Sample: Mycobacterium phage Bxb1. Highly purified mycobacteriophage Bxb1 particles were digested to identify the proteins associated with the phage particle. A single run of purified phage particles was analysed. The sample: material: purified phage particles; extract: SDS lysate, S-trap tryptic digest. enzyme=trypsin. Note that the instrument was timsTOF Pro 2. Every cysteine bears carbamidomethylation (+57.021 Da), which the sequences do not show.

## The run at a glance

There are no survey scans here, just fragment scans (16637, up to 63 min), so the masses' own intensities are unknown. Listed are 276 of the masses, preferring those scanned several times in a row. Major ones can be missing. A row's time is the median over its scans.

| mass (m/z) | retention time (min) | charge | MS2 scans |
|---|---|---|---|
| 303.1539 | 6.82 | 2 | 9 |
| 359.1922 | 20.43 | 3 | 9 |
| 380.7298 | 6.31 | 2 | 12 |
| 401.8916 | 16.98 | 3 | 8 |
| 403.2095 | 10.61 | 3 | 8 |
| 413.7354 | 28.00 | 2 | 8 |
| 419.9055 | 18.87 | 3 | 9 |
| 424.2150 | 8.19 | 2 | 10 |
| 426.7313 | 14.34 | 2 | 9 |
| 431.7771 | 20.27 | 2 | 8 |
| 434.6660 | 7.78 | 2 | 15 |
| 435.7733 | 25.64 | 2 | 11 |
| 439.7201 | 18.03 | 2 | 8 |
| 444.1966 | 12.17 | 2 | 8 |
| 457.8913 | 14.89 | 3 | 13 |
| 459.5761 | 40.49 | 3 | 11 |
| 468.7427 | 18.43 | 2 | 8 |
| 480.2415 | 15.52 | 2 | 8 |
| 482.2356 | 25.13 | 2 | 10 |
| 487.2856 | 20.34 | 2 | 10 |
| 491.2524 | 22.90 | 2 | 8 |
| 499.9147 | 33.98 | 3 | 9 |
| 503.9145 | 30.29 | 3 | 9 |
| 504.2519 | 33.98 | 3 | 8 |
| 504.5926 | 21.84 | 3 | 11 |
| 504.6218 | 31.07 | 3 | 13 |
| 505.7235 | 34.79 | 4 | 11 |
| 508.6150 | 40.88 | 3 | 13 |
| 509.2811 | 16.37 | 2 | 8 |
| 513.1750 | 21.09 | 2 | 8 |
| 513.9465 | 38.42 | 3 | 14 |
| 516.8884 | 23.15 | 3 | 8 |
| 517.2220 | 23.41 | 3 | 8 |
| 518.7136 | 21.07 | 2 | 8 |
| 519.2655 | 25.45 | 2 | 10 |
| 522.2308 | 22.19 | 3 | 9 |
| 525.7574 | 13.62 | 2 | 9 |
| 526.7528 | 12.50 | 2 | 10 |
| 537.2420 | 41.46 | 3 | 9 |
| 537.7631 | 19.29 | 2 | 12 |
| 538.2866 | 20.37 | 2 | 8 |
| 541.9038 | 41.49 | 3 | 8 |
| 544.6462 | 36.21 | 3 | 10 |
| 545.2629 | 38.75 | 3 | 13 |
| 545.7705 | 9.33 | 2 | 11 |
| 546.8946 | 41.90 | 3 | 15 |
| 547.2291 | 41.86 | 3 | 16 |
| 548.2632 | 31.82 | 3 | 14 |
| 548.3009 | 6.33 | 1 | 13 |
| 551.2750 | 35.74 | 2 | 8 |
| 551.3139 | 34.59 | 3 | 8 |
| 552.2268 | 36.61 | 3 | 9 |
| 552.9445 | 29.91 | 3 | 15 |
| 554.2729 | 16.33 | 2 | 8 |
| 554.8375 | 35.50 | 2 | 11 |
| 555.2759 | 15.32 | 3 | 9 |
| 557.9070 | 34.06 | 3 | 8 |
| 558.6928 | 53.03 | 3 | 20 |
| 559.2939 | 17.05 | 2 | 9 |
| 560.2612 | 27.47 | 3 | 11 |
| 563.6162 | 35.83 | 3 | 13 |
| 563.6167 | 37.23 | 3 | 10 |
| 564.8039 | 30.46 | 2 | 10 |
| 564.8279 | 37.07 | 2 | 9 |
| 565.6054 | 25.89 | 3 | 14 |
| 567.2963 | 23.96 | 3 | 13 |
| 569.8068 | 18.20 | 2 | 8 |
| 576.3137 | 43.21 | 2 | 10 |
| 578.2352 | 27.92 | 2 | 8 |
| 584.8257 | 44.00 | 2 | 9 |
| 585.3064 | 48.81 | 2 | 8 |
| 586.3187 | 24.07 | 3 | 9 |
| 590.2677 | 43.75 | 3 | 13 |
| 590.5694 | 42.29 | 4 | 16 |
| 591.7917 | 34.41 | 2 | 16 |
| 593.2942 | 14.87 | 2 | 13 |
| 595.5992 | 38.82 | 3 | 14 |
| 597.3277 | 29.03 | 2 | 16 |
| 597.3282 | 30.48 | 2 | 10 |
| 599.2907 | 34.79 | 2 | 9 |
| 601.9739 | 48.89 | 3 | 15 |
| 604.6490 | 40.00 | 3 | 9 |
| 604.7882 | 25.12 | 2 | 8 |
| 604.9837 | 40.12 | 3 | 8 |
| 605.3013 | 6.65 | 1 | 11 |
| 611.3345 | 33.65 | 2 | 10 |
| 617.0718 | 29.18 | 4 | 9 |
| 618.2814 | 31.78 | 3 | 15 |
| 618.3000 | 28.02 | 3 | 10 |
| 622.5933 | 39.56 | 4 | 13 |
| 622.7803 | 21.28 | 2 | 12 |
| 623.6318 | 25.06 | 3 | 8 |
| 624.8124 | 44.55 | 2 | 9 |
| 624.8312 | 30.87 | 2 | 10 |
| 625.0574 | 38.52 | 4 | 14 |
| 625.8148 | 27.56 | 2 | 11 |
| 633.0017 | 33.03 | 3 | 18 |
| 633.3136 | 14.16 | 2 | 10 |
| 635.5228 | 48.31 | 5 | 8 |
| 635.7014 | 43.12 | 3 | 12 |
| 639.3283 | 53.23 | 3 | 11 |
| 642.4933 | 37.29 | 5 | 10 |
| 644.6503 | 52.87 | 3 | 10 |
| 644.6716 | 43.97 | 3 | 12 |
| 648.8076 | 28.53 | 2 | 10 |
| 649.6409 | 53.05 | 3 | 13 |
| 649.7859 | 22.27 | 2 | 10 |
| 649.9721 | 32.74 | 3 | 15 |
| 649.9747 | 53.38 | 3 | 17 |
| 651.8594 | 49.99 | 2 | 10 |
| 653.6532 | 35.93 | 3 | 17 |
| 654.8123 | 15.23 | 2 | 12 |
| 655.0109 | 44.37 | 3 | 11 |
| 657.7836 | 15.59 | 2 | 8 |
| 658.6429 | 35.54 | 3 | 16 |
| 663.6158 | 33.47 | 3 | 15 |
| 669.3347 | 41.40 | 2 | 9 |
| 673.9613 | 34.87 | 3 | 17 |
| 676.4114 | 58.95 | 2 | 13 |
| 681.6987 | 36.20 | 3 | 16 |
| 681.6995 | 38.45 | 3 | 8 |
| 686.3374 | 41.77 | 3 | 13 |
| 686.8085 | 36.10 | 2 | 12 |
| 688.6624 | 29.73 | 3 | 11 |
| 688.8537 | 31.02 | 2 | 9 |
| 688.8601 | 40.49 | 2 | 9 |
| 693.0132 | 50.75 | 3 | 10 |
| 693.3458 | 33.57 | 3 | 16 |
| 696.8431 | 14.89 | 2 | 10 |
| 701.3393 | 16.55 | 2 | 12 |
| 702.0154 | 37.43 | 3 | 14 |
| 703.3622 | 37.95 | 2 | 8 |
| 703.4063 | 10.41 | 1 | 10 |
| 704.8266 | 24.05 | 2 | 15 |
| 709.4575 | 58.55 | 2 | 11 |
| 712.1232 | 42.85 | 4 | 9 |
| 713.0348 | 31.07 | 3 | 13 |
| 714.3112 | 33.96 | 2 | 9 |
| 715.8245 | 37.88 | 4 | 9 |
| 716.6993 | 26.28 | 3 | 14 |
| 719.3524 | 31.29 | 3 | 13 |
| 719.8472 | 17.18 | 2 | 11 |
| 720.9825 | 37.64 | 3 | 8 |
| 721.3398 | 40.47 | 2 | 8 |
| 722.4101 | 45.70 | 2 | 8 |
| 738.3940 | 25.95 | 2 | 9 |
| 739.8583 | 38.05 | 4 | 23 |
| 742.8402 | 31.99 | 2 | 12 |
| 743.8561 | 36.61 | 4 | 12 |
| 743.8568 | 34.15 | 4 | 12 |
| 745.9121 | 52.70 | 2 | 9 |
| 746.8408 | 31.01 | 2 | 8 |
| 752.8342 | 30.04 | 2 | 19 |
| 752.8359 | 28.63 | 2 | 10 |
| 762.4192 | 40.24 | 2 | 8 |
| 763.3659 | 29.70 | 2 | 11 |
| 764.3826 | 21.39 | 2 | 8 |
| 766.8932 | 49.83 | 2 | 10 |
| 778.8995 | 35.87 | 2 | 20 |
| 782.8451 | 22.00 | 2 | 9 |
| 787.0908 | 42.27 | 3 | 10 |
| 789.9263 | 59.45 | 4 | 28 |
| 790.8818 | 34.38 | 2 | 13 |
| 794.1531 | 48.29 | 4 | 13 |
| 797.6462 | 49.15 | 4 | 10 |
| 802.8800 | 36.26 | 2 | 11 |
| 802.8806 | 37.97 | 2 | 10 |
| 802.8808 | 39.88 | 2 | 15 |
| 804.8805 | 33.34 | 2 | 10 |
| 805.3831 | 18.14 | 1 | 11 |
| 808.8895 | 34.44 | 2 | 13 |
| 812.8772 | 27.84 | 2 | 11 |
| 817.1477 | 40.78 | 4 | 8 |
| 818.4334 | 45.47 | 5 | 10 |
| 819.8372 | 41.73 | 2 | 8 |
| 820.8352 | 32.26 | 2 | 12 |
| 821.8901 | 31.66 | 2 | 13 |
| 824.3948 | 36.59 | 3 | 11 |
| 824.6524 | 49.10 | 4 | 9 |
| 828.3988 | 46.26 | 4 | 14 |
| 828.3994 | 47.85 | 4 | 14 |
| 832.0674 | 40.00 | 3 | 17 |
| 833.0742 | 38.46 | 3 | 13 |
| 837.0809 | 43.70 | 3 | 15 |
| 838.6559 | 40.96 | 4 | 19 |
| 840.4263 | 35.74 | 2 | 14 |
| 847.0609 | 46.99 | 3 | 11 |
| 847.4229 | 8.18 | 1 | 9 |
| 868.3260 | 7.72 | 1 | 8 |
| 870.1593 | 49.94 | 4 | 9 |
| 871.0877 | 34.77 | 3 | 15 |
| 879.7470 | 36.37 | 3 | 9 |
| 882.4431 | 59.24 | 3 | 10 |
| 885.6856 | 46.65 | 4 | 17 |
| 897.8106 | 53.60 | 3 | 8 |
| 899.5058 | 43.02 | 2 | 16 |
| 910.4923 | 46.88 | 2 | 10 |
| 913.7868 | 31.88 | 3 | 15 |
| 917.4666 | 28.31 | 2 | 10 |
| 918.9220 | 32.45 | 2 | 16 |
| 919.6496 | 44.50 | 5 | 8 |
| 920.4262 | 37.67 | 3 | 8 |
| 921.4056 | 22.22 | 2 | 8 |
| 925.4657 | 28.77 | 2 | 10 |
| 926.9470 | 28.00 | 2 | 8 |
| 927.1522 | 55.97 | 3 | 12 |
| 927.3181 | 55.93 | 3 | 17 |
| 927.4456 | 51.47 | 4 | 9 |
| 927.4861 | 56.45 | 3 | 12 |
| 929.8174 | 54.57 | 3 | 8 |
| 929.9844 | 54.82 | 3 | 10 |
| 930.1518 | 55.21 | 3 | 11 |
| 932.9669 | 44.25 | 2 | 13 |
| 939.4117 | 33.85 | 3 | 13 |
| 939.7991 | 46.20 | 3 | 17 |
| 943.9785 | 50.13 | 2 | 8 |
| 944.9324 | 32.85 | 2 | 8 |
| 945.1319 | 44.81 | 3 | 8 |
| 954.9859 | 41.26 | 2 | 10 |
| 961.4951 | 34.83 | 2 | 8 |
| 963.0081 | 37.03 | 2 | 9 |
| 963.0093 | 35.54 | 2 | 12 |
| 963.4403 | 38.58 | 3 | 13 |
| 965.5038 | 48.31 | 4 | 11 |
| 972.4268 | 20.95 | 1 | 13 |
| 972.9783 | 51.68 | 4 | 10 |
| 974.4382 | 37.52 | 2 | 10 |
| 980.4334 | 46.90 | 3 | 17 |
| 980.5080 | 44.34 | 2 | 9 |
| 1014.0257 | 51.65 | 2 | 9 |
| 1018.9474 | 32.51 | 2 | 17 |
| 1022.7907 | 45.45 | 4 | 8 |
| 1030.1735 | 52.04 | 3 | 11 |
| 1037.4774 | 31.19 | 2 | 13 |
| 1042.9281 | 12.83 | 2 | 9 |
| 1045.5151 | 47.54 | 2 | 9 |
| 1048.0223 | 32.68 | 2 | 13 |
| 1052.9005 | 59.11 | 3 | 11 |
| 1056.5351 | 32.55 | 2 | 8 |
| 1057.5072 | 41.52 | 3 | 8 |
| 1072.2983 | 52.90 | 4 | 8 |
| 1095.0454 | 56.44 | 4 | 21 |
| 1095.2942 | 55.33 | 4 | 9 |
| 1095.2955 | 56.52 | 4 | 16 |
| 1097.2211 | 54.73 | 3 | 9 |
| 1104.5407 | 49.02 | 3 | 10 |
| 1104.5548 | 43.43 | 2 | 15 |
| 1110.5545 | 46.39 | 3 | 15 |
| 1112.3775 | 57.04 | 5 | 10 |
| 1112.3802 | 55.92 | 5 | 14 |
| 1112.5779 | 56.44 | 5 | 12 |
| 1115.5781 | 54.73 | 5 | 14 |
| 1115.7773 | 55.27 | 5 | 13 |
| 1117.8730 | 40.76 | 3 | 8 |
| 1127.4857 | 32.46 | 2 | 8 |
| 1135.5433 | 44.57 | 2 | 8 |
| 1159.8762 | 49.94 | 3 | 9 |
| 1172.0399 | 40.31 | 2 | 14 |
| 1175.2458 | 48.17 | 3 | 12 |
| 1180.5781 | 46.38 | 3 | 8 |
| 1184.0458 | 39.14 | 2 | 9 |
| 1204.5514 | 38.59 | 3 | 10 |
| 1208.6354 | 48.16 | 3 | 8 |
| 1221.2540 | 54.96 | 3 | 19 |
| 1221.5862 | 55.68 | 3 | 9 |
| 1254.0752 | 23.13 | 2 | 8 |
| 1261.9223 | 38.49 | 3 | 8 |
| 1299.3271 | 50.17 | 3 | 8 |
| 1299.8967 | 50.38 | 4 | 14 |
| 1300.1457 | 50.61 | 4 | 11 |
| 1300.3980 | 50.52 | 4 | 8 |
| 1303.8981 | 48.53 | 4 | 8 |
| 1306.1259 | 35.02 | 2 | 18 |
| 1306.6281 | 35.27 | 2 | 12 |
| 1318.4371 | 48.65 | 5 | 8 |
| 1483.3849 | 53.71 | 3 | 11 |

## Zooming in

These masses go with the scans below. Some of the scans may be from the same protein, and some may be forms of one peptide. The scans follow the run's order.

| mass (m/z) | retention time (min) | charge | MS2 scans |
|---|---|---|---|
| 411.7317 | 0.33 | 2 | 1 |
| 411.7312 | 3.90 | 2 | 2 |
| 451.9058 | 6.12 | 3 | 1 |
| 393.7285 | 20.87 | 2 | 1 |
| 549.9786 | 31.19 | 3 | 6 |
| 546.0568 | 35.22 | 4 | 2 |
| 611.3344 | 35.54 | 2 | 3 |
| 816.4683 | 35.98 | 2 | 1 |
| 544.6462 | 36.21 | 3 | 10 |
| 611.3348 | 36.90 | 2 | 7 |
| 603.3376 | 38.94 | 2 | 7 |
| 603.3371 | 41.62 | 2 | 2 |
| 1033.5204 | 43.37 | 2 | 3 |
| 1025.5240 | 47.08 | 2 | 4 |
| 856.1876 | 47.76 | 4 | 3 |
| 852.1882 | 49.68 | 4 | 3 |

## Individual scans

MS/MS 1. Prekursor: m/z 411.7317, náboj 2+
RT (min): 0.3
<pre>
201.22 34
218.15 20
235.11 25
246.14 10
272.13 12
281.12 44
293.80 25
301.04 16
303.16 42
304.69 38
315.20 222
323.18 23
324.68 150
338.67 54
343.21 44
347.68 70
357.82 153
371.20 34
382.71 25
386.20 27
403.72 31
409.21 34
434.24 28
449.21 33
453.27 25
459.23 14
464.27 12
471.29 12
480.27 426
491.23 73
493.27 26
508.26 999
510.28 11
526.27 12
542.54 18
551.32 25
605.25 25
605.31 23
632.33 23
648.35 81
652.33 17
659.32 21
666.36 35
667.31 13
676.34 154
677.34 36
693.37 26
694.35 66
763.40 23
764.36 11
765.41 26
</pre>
Fragment assignments:
218.15	y2 +AK
315.20	y3 +P
551.32	y5 +VH
666.36	y6 +D
272.13	b2 +RD
371.20	b3 +V
508.26	b4 +H
605.31	b5 +P
303.16	b5(2+)
676.34	b6 +A
338.67	b6(2+)
434.24	y4-H2O
648.35	y6-H2O
324.68	y6-H2O(2+)
491.23	b4-NH3
659.32	b6-NH3
343.21	a3
235.11	int. HP
449.21	int. DVHP
Top hit: RDVHPAK
Est. probability: 0.99

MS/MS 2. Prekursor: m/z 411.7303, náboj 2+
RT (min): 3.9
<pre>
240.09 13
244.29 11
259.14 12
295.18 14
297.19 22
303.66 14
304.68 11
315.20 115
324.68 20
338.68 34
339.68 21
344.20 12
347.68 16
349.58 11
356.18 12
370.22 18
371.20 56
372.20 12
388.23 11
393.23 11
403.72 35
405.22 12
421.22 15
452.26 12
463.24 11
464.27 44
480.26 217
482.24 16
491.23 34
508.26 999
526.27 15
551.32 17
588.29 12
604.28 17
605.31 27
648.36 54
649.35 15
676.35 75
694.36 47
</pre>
The same precursor as scan 1, but 4 min later. The peaks in common include scan 1's b3, b4, b5, b6, b6(2+) and y3.
Fragment assignments:
315.20	y3 +PAK
452.26	y4 +H
371.20	b3 +RDV
508.26	b4 +H
605.31	b5 +P
676.35	b6 +A
338.68	b6(2+)
297.19	y3-H2O
491.23	b4-NH3
588.29	b5-NH3
480.26	a4
648.36	a6
405.22	int. VHPA
Top hit: RDVHPAK
Est. probability: 0.98

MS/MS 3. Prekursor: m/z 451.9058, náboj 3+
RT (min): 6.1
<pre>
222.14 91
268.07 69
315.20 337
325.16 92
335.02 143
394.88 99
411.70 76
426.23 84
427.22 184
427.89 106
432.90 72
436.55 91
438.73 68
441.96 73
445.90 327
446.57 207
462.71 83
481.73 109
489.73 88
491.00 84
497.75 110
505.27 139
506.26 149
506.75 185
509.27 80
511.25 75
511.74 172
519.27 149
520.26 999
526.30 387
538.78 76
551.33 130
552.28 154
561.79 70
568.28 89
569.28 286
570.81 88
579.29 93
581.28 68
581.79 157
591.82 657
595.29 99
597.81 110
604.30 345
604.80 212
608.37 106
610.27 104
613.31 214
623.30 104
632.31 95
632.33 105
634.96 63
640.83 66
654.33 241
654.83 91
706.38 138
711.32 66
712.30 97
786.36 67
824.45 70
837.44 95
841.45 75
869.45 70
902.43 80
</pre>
Relative to scan 1, the neutral mass is about 531.25 Da heavier. Recurring here: scan 1's y3 and y5. Shifted by that mass, divided by the ion's charge: that scan's b6(2+) to 604.30 (b11(2+) here).
Fragment assignments:
315.20	y3 +PAK
551.33	y5 +VH
526.30	y9(2+)
591.82	y10(2+) +M
394.88	y10(3+)
432.90	y11(3+) +N
520.26	b9(2+)
604.30	b11(2+) +PA
325.16	y6-NH3(2+)
786.36	b7-NH3
511.25	b9-H2O(2+)
511.74	b9-NH3(2+)
595.29	b11-H2O(2+)
445.90	precursor-H2O(3+)
Top hit: GNMTKRDVHPAK
Est. probability: 0.99

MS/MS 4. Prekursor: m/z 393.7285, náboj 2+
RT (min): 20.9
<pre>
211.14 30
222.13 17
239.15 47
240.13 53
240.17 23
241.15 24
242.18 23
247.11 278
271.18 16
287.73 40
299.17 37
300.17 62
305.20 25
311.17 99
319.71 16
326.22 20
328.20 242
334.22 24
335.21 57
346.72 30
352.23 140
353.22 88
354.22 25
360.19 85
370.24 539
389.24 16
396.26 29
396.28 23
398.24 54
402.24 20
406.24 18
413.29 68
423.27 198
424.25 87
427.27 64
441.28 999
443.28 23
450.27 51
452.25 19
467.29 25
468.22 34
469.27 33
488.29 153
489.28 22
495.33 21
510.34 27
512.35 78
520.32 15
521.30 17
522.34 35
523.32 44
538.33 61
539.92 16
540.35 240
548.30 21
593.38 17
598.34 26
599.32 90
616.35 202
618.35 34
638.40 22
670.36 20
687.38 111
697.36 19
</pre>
Fragment assignments:
247.11	y2 +PM
360.19	y3 +I
488.29	y4 +K
616.35	y5 +Q
687.38	y6 +A
299.17	b3 +VAQ
427.27	b4 +K
540.35	b5 +I
599.32	y5-NH3
670.36	y6-NH3
522.34	b5-H2O
523.32	b5-NH3
512.35	a5
328.20	int. AQK
370.24	int. QKI
441.28	int. AQKI
Top hit: VAQKIPM
Est. probability: 0.99

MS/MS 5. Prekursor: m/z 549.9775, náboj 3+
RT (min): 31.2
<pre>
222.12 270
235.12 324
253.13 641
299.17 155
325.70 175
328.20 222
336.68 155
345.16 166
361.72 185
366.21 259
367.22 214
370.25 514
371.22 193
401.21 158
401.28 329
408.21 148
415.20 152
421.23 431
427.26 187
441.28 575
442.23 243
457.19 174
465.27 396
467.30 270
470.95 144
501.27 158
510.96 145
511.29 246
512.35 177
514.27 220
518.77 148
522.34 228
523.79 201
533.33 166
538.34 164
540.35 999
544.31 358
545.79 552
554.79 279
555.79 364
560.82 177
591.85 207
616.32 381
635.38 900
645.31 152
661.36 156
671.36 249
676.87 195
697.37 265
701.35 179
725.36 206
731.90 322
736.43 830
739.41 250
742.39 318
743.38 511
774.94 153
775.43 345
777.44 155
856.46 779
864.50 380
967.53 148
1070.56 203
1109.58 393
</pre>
Compared with scan 4, the neutral mass is about 861.47 Da heavier. Shared peaks include that scan's b3, b4 and b5.
Fragment assignments:
253.13	y2 +PH
366.21	y3 +I
465.27	y4 +V
635.38	y6 +GI
736.43	y7 +T
864.50	y9 +GA
554.79	y11(2+) +PM(ox)
739.41	y14(2+) +QKI
774.94	y15(2+) +A
299.17	b3 +VAQ
427.26	b4 +K
540.35	b5 +I
421.23	b8(2+) +PM(ox)G
1070.56	b11 +ATG
235.12	y2-H2O
545.79	y11-H2O(2+)
522.34	b5-H2O
512.35	a5
544.31	precursor-NH3(3+)
328.20	int. AQK
415.20	int. IPM(ox)G
441.28	int. AQKI
467.30	int. QKIP
Top hit: VAQKIPM(ox)GATGIVIPH
Est. probability: 0.99

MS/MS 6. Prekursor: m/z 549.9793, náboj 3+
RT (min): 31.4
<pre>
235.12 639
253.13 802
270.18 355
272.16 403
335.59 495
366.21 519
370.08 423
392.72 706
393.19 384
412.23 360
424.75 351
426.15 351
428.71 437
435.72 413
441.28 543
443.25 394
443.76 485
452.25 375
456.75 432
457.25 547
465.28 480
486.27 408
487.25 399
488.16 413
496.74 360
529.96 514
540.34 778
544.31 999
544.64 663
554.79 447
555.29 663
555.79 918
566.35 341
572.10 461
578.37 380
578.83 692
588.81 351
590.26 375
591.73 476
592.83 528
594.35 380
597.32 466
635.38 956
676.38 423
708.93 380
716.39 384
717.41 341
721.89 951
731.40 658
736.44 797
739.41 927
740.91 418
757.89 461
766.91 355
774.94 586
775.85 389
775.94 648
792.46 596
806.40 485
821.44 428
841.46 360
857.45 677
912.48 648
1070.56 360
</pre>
Same precursor as scan 5 and at about the same time. Shared peaks include that scan's y2, y3, y4, y6, y7, y11(2+), y14(2+) and y15(2+).
Fragment assignments:
253.13	y2 +PH
366.21	y3 +I
465.28	y4 +V
578.37	y5 +I
635.38	y6 +G
736.44	y7 +T
554.79	y11(2+)
739.41	y14(2+) +QKI
774.94	y15(2+) +A
540.34	b5
392.72	b7(2+) +PM(ox)
841.46	b8 +G
912.48	b9 +A
456.75	b9(2+)
1070.56	b11 +TG
235.12	y2-H2O
412.23	b8-H2O(2+)
544.31	precursor-NH3(3+)
270.18	int. GIV
441.28	int. AQKI
486.27	int. KIPM(ox)
Top hit: VAQKIPM(ox)GATGIVIPH
Est. probability: 0.98

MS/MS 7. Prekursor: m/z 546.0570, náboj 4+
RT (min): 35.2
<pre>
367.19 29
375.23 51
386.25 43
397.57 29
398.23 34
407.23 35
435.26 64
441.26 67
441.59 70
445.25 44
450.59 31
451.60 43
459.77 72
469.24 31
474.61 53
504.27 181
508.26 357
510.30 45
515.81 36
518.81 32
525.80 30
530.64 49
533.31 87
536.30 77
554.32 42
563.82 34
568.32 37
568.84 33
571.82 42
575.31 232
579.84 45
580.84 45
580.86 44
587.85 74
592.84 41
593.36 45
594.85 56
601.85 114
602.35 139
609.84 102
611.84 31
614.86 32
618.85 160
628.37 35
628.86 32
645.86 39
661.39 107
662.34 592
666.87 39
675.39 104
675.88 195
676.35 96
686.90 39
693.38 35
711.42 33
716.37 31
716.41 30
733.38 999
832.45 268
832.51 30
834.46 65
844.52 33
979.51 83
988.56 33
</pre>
Fragment assignments:
375.23	y3 +TVR
504.27	y4 +E
575.31	y5 +A
662.34	y6 +S
733.38	y7 +A
367.19	y7(2+)
832.45	y8 +V
979.51	y9 +F
508.26	b4
676.35	b6 +PA
988.56	b9 +KIA
601.85	b11(2+) +TI
675.39	b12(2+) +F
450.59	b12(3+)
536.30	b15(3+) +VAS
592.84	b11-H2O(2+)
666.87	b12-NH3(2+)
602.35	b11(2+) isotope
Top hit: RDVHPAKIATIFVASAETVR
Est. probability: 0.99

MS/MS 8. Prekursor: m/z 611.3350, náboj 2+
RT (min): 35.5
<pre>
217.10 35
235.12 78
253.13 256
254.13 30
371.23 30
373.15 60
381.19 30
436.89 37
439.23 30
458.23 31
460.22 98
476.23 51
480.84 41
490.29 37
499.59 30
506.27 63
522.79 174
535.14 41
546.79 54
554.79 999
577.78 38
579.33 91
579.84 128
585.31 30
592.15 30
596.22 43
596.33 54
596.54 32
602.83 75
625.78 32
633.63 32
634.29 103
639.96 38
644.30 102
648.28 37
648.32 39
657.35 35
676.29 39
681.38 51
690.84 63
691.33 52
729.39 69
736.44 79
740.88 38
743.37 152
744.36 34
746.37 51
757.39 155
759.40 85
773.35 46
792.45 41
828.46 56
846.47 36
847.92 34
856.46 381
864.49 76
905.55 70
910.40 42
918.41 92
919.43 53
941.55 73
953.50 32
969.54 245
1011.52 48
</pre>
Relative to scan 5, the neutral mass is about 426.26 Da lighter. The peaks in common include scan 5's y2, y7, y9 and y11(2+). Moved by the same mass: that scan's b11 to 644.30 (b7 here).
Fragment assignments:
253.13	y2 +PH
736.44	y7
864.49	y9 +GA
1011.52	y10 +M(ox)
506.27	y10(2+)
554.79	y11(2+) +P
644.30	b7
757.39	b8 +I
856.46	b9 +V
969.54	b10 +I
235.12	y2-H2O
846.47	y9-H2O
522.79	y11-CH4SO(2+)
905.55	b10-CH4SO
729.39	a8
828.46	a9
941.55	a10
579.33	precursor-CH4SO(2+)
602.83	precursor-NH3(2+)
371.23	int. TGIV
373.15	int. PM(ox)GA
579.84	precursor-CH4SO(2+) isotope
Top hit: IPM(ox)GATGIVIPH
Est. probability: 0.99

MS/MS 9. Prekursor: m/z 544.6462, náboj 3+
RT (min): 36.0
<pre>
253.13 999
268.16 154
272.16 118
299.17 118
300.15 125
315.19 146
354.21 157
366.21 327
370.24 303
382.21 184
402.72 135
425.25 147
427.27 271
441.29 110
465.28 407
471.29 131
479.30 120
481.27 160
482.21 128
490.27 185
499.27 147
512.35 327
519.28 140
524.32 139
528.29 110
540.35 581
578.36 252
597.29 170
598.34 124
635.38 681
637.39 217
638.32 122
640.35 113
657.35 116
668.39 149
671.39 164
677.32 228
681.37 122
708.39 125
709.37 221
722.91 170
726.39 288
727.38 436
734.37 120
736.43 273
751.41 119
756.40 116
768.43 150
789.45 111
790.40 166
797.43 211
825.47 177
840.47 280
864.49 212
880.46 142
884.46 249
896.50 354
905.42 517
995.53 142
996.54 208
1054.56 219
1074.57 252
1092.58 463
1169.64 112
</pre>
Relative to scan 5, this peptide measures about 15.99 Da lighter. Recurring here: that scan's b4, b5, y2, y3, y4, y6, y7 and y9. Moved by the same mass: that scan's b11 to 1054.56.
Fragment assignments:
253.13	y2 +PH
366.21	y3 +I
465.28	y4 +V
578.36	y5 +I
635.38	y6 +G
736.43	y7 +T
864.49	y9 +GA
995.53	y10 +M
1092.58	y11 +P
299.17	b3 +VAQ
427.27	b4 +K
540.35	b5 +I
637.39	b6 +P
768.43	b7 +M
825.47	b8 +G
896.50	b9 +A
499.27	b10(2+) +T
1054.56	b11 +G
789.45	y8-H2O
1074.57	y11-H2O
722.91	y14-NH3(2+)
751.41	b7-NH3
490.27	b10-H2O(2+)
512.35	a5
272.16	int. TGI
370.24	int. QKI
Top hit: VAQKIPMGATGIVIPH
Est. probability: 0.99

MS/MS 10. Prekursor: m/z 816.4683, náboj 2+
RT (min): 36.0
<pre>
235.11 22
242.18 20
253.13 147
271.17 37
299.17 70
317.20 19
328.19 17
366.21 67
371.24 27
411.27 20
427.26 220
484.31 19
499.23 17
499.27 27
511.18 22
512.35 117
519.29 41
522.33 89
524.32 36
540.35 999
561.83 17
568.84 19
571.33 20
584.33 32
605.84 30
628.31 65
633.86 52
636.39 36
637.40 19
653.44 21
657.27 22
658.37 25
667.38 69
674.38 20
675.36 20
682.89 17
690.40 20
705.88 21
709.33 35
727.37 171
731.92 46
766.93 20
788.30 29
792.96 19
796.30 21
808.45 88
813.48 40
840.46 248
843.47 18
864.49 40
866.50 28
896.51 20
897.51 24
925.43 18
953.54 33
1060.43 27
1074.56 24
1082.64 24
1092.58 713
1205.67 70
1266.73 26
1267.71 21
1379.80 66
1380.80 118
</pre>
The same neutral mass as scan 9, at another charge and at about the same time. Shared peaks include that scan's b5, b6, b9, b10(2+), y2, y3, y9 and y11.
Fragment assignments:
253.13	y2 +PH
366.21	y3 +I
864.49	y9
1092.58	y11 +PM
1205.67	y12 +I
667.38	y13(2+) +K
766.93	y15(2+) +AQ
299.17	b3 +VAQ
427.26	b4 +K
540.35	b5 +I
637.40	b6 +P
896.51	b9 +MGA
499.27	b10(2+) +T
584.33	b12(2+) +GI
1266.73	b13 +V
633.86	b13(2+)
1379.80	b14 +I
690.40	b14(2+)
1074.56	y11-H2O
658.37	y13-H2O(2+)
522.33	b5-H2O
271.17	a3
512.35	a5
242.18	int. KI
Top hit: VAQKIPMGATGIVIPH
Est. probability: 0.99

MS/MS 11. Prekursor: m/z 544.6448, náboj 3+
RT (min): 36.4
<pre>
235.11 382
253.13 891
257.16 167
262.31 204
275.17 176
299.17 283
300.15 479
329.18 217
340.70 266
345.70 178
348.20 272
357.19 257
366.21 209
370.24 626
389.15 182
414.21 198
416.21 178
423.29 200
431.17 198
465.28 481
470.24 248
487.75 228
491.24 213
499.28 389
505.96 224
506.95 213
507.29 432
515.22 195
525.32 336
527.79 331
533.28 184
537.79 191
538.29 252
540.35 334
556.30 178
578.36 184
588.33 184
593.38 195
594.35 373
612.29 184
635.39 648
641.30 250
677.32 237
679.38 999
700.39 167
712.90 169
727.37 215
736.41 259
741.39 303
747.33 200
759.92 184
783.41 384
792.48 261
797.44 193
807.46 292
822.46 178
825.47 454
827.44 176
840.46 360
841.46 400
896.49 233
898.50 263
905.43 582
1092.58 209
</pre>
The same precursor as scan 9 and at about the same time. The peaks in common include scan 9's b9, b10(2+), y2, y3, y4, y5, y6 and y11.
Fragment assignments:
253.13	y2 +PH
366.21	y3 +I
465.28	y4 +V
578.36	y5 +I
635.39	y6 +G
807.46	y8 +AT
1092.58	y11 +PMG
299.17	b3 +VAQ
540.35	b5 +KI
825.47	b8 +PMG
896.49	b9 +A
499.28	b10(2+) +T
527.79	b11(2+) +G
348.20	y3-H2O
537.79	y11-H2O(2+)
370.24	int. QKI
515.22	int. PMGATG
538.29	y11-H2O(2+) isotope
Top hit: VAQKIPMGATGIVIPH
Est. probability: 0.99

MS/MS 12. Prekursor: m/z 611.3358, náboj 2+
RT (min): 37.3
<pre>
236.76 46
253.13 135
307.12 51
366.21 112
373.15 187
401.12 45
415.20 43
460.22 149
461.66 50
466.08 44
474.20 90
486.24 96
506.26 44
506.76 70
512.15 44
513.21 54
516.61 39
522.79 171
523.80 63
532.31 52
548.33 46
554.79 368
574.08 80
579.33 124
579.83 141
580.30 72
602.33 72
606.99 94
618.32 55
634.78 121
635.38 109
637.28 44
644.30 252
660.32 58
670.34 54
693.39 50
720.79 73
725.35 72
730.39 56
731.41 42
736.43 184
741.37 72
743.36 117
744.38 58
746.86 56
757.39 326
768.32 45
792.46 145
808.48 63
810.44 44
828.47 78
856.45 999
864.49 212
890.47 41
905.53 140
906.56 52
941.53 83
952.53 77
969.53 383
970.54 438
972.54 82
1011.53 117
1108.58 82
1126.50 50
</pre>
Same precursor as scan 8, but 2 min later. Recurring here: scan 8's b9, b10, y2, y7, y9, y10, y10(2+) and y11(2+).
Fragment assignments:
253.13	y2 +PH
366.21	y3 +I
635.38	y6 +GIV
736.43	y7 +T
864.49	y9 +GA
1011.53	y10 +M(ox)
506.26	y10(2+)
1108.58	y11 +P
554.79	y11(2+)
415.20	b4
486.24	b5 +A
644.30	b7 +TG
757.39	b8 +I
856.45	b9 +V
969.53	b10 +I
522.79	y11-CH4SO(2+)
580.30	b7-CH4SO
693.39	b8-CH4SO
792.46	b9-CH4SO
828.47	a9
579.33	precursor-CH4SO(2+)
602.33	precursor-H2O(2+)
373.15	int. PM(ox)GA
474.20	int. PM(ox)GAT
579.83	precursor-CH4SO(2+) isotope
970.54	b10 isotope
Top hit: IPM(ox)GATGIVIPH
Est. probability: 0.99

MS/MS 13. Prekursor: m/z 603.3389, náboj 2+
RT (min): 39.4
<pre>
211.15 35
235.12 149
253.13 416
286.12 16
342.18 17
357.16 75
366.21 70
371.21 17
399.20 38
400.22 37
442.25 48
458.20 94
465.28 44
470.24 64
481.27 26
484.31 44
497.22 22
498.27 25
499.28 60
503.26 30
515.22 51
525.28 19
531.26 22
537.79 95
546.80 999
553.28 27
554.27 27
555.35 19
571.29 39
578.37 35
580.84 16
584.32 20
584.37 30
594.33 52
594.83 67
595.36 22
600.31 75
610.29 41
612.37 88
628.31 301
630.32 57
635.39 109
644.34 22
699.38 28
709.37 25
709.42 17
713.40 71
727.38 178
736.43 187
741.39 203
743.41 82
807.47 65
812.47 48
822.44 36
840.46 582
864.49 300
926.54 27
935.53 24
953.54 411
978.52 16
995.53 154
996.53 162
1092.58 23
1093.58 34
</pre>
Compared with scan 8, this peptide measures about 15.99 Da lighter. Shared peaks include that scan's y2, y7 and y9. Shifted by that mass: that scan's b7 to 628.31, b8 to 741.39, b9 to 840.46, b10 to 953.54, y10 to 995.53.
Fragment assignments:
253.13	y2 +PH
366.21	y3 +I
465.28	y4 +V
578.37	y5 +I
635.39	y6 +G
736.43	y7 +T
807.47	y8 +A
864.49	y9 +G
995.53	y10 +M
498.27	y10(2+)
1092.58	y11 +P
546.80	y11(2+)
211.15	b2 +IP
342.18	b3 +M
399.20	b4 +G
470.24	b5 +A
571.29	b6 +T
628.31	b7 +G
741.39	b8 +I
840.46	b9 +V
953.54	b10 +I
235.12	y2-H2O
537.79	y11-H2O(2+)
553.28	b6-H2O
610.29	b7-H2O
822.44	b9-H2O
935.53	b10-H2O
371.21	a4
442.25	a5
600.31	a7
713.40	a8
812.47	a9
594.33	precursor-H2O(2+)
286.12	int. PMG
357.16	int. PMGA
458.20	int. PMGAT
515.22	int. PMGATG
594.83	precursor-H2O(2+) isotope
996.53	y10 isotope
Top hit: IPMGATGIVIPH
Est. probability: 0.99

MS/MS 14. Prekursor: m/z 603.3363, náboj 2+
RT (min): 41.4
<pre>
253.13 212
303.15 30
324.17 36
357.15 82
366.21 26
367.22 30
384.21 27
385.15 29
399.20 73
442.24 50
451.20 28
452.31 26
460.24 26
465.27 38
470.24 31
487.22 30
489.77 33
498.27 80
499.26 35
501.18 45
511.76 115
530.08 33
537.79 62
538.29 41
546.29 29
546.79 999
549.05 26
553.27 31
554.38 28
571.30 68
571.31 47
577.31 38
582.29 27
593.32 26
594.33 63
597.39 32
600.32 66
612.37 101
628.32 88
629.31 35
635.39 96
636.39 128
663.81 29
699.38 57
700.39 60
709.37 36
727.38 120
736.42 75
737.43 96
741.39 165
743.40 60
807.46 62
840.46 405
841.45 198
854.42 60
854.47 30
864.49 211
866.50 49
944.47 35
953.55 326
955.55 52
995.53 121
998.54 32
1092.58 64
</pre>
Same precursor as scan 13, but 2 min later. The peaks in common include that scan's y6, y7, y8, y9, y10, y10(2+), y11 and y11(2+).
Fragment assignments:
253.13	y2 +PH
366.21	y3 +I
465.27	y4 +V
635.39	y6 +GI
736.42	y7 +T
807.46	y8 +A
864.49	y9 +G
995.53	y10 +M
498.27	y10(2+)
1092.58	y11 +P
546.79	y11(2+)
399.20	b4
470.24	b5 +A
571.30	b6 +T
628.32	b7 +G
741.39	b8 +I
840.46	b9 +V
953.55	b10 +I
537.79	y11-H2O(2+)
324.17	b3-H2O
553.27	b6-H2O
442.24	a5
600.32	a7
594.33	precursor-H2O(2+)
357.15	int. PMGA
Top hit: IPMGATGIVIPH
Est. probability: 0.99

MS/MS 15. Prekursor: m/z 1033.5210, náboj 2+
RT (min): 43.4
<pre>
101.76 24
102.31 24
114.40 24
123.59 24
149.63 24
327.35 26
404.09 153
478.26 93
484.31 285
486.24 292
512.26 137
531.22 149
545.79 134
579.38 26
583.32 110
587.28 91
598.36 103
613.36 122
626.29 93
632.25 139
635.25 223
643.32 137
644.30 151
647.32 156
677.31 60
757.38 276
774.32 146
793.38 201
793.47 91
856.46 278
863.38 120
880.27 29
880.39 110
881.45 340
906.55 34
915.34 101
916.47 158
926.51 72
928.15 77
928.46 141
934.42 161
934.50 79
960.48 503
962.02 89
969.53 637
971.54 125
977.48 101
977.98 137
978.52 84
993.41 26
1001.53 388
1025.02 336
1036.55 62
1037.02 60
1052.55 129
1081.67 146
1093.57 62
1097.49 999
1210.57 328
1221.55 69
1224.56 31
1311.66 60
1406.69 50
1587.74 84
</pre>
Relative to scan 12, this peptide measures about 844.37 Da heavier. The peaks in common include that scan's b5, b7, b8, b9 and b10. Moved by the same mass, divided by the ion's charge: that scan's y2 to 1097.49 (y10 here), y3 to 1210.57 (y11 here), y10(2+) to 928.46 (y18(2+) here).
Fragment assignments:
677.31	y7
863.38	y8 +W
1097.49	y10 +PH
1210.57	y11 +I
928.46	y18(2+)
486.24	b5
587.28	b6 +T
644.30	b7 +G
757.38	b8 +I
856.46	b9 +V
969.53	b10 +I
881.45	b17(2+)
960.48	b19(2+) +SA
626.29	b7-H2O
1025.02	precursor-NH3(2+)
531.22	int. PM(ox)GATG
Top hit: IPM(ox)GATGIVIPHWTGDVSAQ
Est. probability: 0.99

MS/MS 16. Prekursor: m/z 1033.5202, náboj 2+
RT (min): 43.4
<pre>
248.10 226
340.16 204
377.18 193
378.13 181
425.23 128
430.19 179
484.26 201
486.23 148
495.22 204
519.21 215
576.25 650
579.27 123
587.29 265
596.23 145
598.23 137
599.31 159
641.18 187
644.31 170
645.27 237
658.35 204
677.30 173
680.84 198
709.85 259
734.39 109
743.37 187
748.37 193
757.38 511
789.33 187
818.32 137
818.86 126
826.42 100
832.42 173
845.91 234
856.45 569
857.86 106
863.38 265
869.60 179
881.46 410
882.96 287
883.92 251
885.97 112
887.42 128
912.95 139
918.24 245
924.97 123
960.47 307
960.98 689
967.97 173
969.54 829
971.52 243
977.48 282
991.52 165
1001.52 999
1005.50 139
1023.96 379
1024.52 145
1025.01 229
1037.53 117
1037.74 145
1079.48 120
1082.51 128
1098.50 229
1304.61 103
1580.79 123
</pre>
Same precursor as scan 15 and at about the same time. Recurring here: that scan's b7, b8, b9, b10, b17(2+), b19(2+), y7 and y8.
Fragment assignments:
576.25	y6
677.30	y7 +T
863.38	y8 +W
1580.79	y15
826.42	y16(2+) +A
486.23	b5
587.29	b6 +T
644.31	b7 +G
757.38	b8 +I
856.45	b9 +V
969.54	b10 +I
881.46	b17(2+)
924.97	b18(2+) +S
960.47	b19(2+) +A
1079.48	y10-H2O
845.91	y17-H2O(2+)
967.97	y19-H2O(2+)
1001.52	precursor-CH4SO(2+)
1024.52	precursor-H2O(2+)
1025.01	precursor-NH3(2+)
960.98	b19(2+) isotope
Top hit: IPM(ox)GATGIVIPHWTGDVSAQ
Est. probability: 0.98

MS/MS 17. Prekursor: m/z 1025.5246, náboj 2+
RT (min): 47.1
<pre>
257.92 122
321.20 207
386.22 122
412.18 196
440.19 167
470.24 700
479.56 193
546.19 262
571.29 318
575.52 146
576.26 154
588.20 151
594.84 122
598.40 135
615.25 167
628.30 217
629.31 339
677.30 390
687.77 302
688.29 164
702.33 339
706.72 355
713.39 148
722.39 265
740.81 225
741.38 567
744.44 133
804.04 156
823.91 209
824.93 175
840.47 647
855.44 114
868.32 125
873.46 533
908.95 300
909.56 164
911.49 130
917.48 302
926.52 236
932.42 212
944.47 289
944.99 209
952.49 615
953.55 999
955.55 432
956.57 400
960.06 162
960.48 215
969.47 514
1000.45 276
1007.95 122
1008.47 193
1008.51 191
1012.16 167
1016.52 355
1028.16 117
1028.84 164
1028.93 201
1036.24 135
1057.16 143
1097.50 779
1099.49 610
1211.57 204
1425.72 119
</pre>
Relative to scan 16, this peptide measures about 15.99 Da lighter. Recurring here: scan 16's y6 and y7. Moved by the same mass: that scan's b5 to 470.24, b6 to 571.29, b8 to 741.38, b9 to 840.47, b10 to 953.55.
Fragment assignments:
576.26	y6
677.30	y7 +T
1000.45	y9 +HW
1097.50	y10 +P
470.24	b5
571.29	b6 +T
628.30	b7 +G
741.38	b8 +I
840.47	b9 +V
953.55	b10 +I
823.91	b16(2+)
873.46	b17(2+) +V
952.49	b19(2+) +SA
960.48	y19-NH3(2+)
713.39	a8
1016.52	precursor-H2O(2+)
Top hit: IPMGATGIVIPHWTGDVSAQ
Est. probability: 0.99

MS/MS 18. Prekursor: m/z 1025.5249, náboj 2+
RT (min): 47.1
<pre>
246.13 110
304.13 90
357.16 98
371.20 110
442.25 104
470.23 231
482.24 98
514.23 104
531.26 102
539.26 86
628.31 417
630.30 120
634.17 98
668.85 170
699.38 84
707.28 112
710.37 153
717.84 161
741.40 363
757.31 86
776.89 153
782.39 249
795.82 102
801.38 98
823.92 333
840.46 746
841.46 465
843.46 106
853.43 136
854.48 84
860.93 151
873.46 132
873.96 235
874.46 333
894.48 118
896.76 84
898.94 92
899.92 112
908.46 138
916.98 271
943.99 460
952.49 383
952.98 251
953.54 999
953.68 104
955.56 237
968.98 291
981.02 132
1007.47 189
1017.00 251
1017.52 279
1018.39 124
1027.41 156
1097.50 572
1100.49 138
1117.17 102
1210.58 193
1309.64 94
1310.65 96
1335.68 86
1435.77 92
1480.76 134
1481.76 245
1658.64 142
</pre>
Same precursor as scan 17 and at about the same time. Recurring here: scan 17's b7, b8, b9, b10, b16(2+), b17(2+), b19(2+) and y10.
Fragment assignments:
1097.50	y10
1210.58	y11 +I
1309.64	y12 +V
968.98	y19(2+)
470.23	b5
628.31	b7 +TG
741.40	b8 +I
840.46	b9 +V
953.54	b10 +I
823.92	b16(2+)
873.46	b17(2+) +V
916.98	b18(2+) +S
952.49	b19(2+) +A
782.39	y15-NH3(2+)
1017.00	precursor-NH3(2+)
357.16	int. PMGA
873.96	b17(2+) isotope
874.46	b17(2+) 2nd isotope
1310.65	y12 isotope
Top hit: IPMGATGIVIPHWTGDVSAQ
Est. probability: 0.99

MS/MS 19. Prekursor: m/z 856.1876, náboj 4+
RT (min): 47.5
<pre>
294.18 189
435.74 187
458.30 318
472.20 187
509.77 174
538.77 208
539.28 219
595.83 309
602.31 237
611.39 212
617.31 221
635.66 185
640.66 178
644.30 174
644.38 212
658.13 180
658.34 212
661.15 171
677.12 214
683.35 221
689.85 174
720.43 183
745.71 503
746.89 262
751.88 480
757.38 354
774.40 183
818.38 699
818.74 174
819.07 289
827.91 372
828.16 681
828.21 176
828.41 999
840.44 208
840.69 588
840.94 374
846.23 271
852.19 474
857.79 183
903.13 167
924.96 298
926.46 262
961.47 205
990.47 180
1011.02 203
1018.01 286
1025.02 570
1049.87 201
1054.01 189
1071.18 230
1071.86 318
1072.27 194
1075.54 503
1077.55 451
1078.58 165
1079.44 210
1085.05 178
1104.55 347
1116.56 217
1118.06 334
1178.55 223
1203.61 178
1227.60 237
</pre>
Against scan 16, this peptide measures about 1355.70 Da heavier. Shared peaks include scan 16's b7, b8 and b18(2+).
Fragment assignments:
458.30	y4
509.77	y9(2+)
1075.54	y10 +G
751.88	y13(2+) +QWI
1178.55	y21(2+)
818.38	y22(3+) +P
1071.18	y30(3+)
827.91	y31(4+) +P
644.30	b7
757.38	b8 +I
774.40	b15(2+)
924.96	b18(2+) +DVS
294.18	b3-CH4SO
828.16	y31(4+) isotope
828.41	y31(4+) 2nd isotope
Top hit: IPM(ox)GATGIVIPHWTGDVSAQWIGEGDMKPITK
Est. probability: 0.90

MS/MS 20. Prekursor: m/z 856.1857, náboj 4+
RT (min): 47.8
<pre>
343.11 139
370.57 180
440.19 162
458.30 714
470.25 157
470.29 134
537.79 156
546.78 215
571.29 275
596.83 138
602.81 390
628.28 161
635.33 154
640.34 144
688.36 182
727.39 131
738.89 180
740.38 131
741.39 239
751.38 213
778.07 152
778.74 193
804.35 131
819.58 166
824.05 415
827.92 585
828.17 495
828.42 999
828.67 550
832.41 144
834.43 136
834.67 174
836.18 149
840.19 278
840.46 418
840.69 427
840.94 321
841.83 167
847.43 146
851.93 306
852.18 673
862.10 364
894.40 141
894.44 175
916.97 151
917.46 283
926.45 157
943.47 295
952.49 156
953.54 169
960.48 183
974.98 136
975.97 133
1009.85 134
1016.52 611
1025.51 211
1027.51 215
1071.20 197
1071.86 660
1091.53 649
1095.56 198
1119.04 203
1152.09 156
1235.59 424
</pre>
Relative to scan 18, this peptide measures about 1371.68 Da heavier. The peaks in common include scan 18's b8, b9, b10, b18(2+) and b19(2+).
Fragment assignments:
458.30	y4
1091.53	y10
602.81	y11(2+) +I
894.44	y24(3+)
1027.51	y29(3+)
1071.20	y30(3+) +M
470.25	b5
571.29	b6 +T
741.39	b8 +GI
840.46	b9 +V
953.54	b10 +I
916.97	b18(2+)
952.49	b19(2+) +A
1016.52	b20(2+) +Q
751.38	y13-NH3(2+)
943.47	b19-H2O(2+)
851.93	precursor-NH3(4+)
852.18	precursor-NH3(4+) isotope
Top hit: IPMGATGIVIPHWTGDVSAQWIGEGDM(ox)KPITK
Est. probability: 0.90

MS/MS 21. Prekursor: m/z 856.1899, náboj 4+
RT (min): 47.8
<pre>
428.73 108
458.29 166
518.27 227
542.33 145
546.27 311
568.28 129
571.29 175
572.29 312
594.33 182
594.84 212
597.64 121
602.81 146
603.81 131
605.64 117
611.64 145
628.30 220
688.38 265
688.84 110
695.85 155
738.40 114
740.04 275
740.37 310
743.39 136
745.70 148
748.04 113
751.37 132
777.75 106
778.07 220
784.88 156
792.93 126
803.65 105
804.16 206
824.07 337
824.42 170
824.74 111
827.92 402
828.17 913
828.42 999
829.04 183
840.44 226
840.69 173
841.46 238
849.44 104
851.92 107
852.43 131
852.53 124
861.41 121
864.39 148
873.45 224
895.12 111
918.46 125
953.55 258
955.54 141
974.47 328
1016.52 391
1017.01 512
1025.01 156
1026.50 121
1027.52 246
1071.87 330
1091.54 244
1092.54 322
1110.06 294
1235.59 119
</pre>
Same precursor as scan 20 and at about the same time. Shared peaks include that scan's b6, b10, b20(2+), y4, y10, y11(2+) and y29(3+).
Fragment assignments:
458.29	y4
1091.54	y10
546.27	y10(2+)
602.81	y11(2+) +I
695.85	y12(2+) +W
974.47	y18(2+)
1025.01	y19(2+) +T
745.70	y20(3+) +W
1027.52	y29(3+)
803.65	y30(4+) +M
827.92	y31(4+) +P
571.29	b6
628.30	b7 +G
953.55	b10 +IVI
594.33	b12(2+) +PH
873.45	b17(2+)
1016.52	b20(2+) +SAQ
1092.54	b31(3+)
751.37	y13-NH3(2+)
851.92	precursor-NH3(4+)
828.17	y31(4+) isotope
828.42	y31(4+) 2nd isotope
Top hit: IPMGATGIVIPHWTGDVSAQWIGEGDM(ox)KPITK
Est. probability: 0.90

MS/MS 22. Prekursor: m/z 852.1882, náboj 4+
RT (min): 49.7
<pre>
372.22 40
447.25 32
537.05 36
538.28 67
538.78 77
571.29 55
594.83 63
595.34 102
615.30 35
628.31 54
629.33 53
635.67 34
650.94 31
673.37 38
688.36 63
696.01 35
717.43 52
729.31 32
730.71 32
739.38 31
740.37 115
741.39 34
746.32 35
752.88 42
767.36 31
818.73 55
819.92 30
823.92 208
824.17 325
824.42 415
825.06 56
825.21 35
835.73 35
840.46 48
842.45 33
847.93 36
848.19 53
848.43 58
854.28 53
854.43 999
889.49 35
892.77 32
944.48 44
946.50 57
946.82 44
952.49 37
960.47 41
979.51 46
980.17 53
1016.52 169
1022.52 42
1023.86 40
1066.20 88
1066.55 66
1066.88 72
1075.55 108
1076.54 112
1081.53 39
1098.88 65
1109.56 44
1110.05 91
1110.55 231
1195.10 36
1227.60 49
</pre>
Against scan 20, the neutral mass is about 15.99 Da lighter. The peaks in common include that scan's b6, b8, b9, b19(2+) and b20(2+). Moved by the same mass, divided by the ion's charge: that scan's y10 to 1075.55, y11(2+) to 594.83.
Fragment assignments:
717.43	y6
889.49	y8 +GD
1075.55	y10 +GE
538.28	y10(2+)
594.83	y11(2+) +I
1110.05	y20(2+)
740.37	y20(3+)
979.51	y27(3+)
571.29	b6
628.31	b7 +G
741.39	b8 +I
840.46	b9 +V
823.92	b16(2+)
952.49	b19(2+) +VSA
1016.52	b20(2+) +Q
1109.56	b21(2+) +W
847.93	precursor-NH3(4+)
538.78	y10(2+) isotope
1110.55	y20(2+) isotope
Top hit: IPMGATGIVIPHWTGDVSAQWIGEGDMKPITK
Est. probability: 0.90

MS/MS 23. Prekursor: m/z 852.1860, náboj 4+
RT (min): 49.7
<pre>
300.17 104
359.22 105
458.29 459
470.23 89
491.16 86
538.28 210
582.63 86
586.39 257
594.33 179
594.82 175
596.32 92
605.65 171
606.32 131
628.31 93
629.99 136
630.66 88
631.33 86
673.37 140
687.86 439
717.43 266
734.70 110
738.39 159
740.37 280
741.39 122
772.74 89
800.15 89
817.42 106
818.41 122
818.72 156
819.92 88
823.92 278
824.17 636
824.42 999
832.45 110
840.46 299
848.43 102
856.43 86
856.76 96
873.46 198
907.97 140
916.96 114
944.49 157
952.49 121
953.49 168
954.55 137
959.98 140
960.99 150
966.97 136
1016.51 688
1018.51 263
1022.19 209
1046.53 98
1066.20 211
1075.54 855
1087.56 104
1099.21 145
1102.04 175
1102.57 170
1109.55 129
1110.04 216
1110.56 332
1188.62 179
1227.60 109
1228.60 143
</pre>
Same precursor as scan 22 and at about the same time. Recurring here: scan 22's b20(2+), b21(2+), y6, y10, y10(2+), y11(2+), y20(2+) and y20(3+).
Fragment assignments:
458.29	y4
586.39	y5 +K
717.43	y6 +M
359.22	y6(2+)
832.45	y7 +D
1018.51	y9 +EG
1075.54	y10 +G
538.28	y10(2+)
1188.62	y11 +I
594.82	y11(2+)
687.86	y12(2+) +W
1110.04	y20(2+)
740.37	y20(3+)
818.41	y22(3+) +PH
1022.19	y29(3+)
628.31	b7
741.39	b8 +I
840.46	b9 +V
594.33	b12(2+) +IPH
823.92	b16(2+)
873.46	b17(2+) +V
916.96	b18(2+) +S
952.49	b19(2+) +A
1016.51	b20(2+) +Q
1109.55	b21(2+) +W
907.97	b18-H2O(2+)
300.17	int. WI
Top hit: IPMGATGIVIPHWTGDVSAQWIGEGDMKPITK
Est. probability: 0.99

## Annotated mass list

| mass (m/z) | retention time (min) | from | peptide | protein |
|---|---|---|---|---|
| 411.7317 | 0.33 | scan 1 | RDVHPAK | Major capsid protein (Q9B0A7) |
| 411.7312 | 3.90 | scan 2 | RDVHPAK | Major capsid protein (Q9B0A7) |
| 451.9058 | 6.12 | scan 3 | GNMTKRDVHPAK | Major capsid protein (Q9B0A7) |
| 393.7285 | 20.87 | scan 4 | VAQKIPM | Major capsid protein (Q9B0A7) |
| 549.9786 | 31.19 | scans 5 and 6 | VAQKIPM(ox)GATGIVIPH | Major capsid protein (Q9B0A7) |
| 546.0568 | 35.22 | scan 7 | RDVHPAKIATIFVASAETVR | Major capsid protein (Q9B0A7) |
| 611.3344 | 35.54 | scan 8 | IPM(ox)GATGIVIPH | Major capsid protein (Q9B0A7) |
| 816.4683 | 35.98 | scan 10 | VAQKIPMGATGIVIPH | Major capsid protein (Q9B0A7) |
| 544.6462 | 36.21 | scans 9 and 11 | VAQKIPMGATGIVIPH | Major capsid protein (Q9B0A7) |
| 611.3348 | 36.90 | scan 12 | IPM(ox)GATGIVIPH | Major capsid protein (Q9B0A7) |
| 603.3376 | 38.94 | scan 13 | IPMGATGIVIPH | Major capsid protein (Q9B0A7) |
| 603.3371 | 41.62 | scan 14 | IPMGATGIVIPH | Major capsid protein (Q9B0A7) |
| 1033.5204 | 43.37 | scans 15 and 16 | IPM(ox)GATGIVIPHWTGDVSAQ | Major capsid protein (Q9B0A7) |
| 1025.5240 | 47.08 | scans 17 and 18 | IPMGATGIVIPHWTGDVSAQ | Major capsid protein (Q9B0A7) |
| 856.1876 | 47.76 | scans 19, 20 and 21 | IPMGATGIVIPHWTGDVSAQWIGEGDM(ox)KPITK | Major capsid protein (Q9B0A7) |
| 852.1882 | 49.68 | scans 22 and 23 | IPMGATGIVIPHWTGDVSAQWIGEGDMKPITK | Major capsid protein (Q9B0A7) |

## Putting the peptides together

- Scans 1, 2, 3, 4, 5, 6, 7, 8, 9, 10, 11, 12, 13, 14, 15, 16, 17, 18, 19, 20, 21, 22 and 23: 8 peptides of Major capsid protein (14, Q9B0A7). These scans cover residues 43-103 of its 397 residues.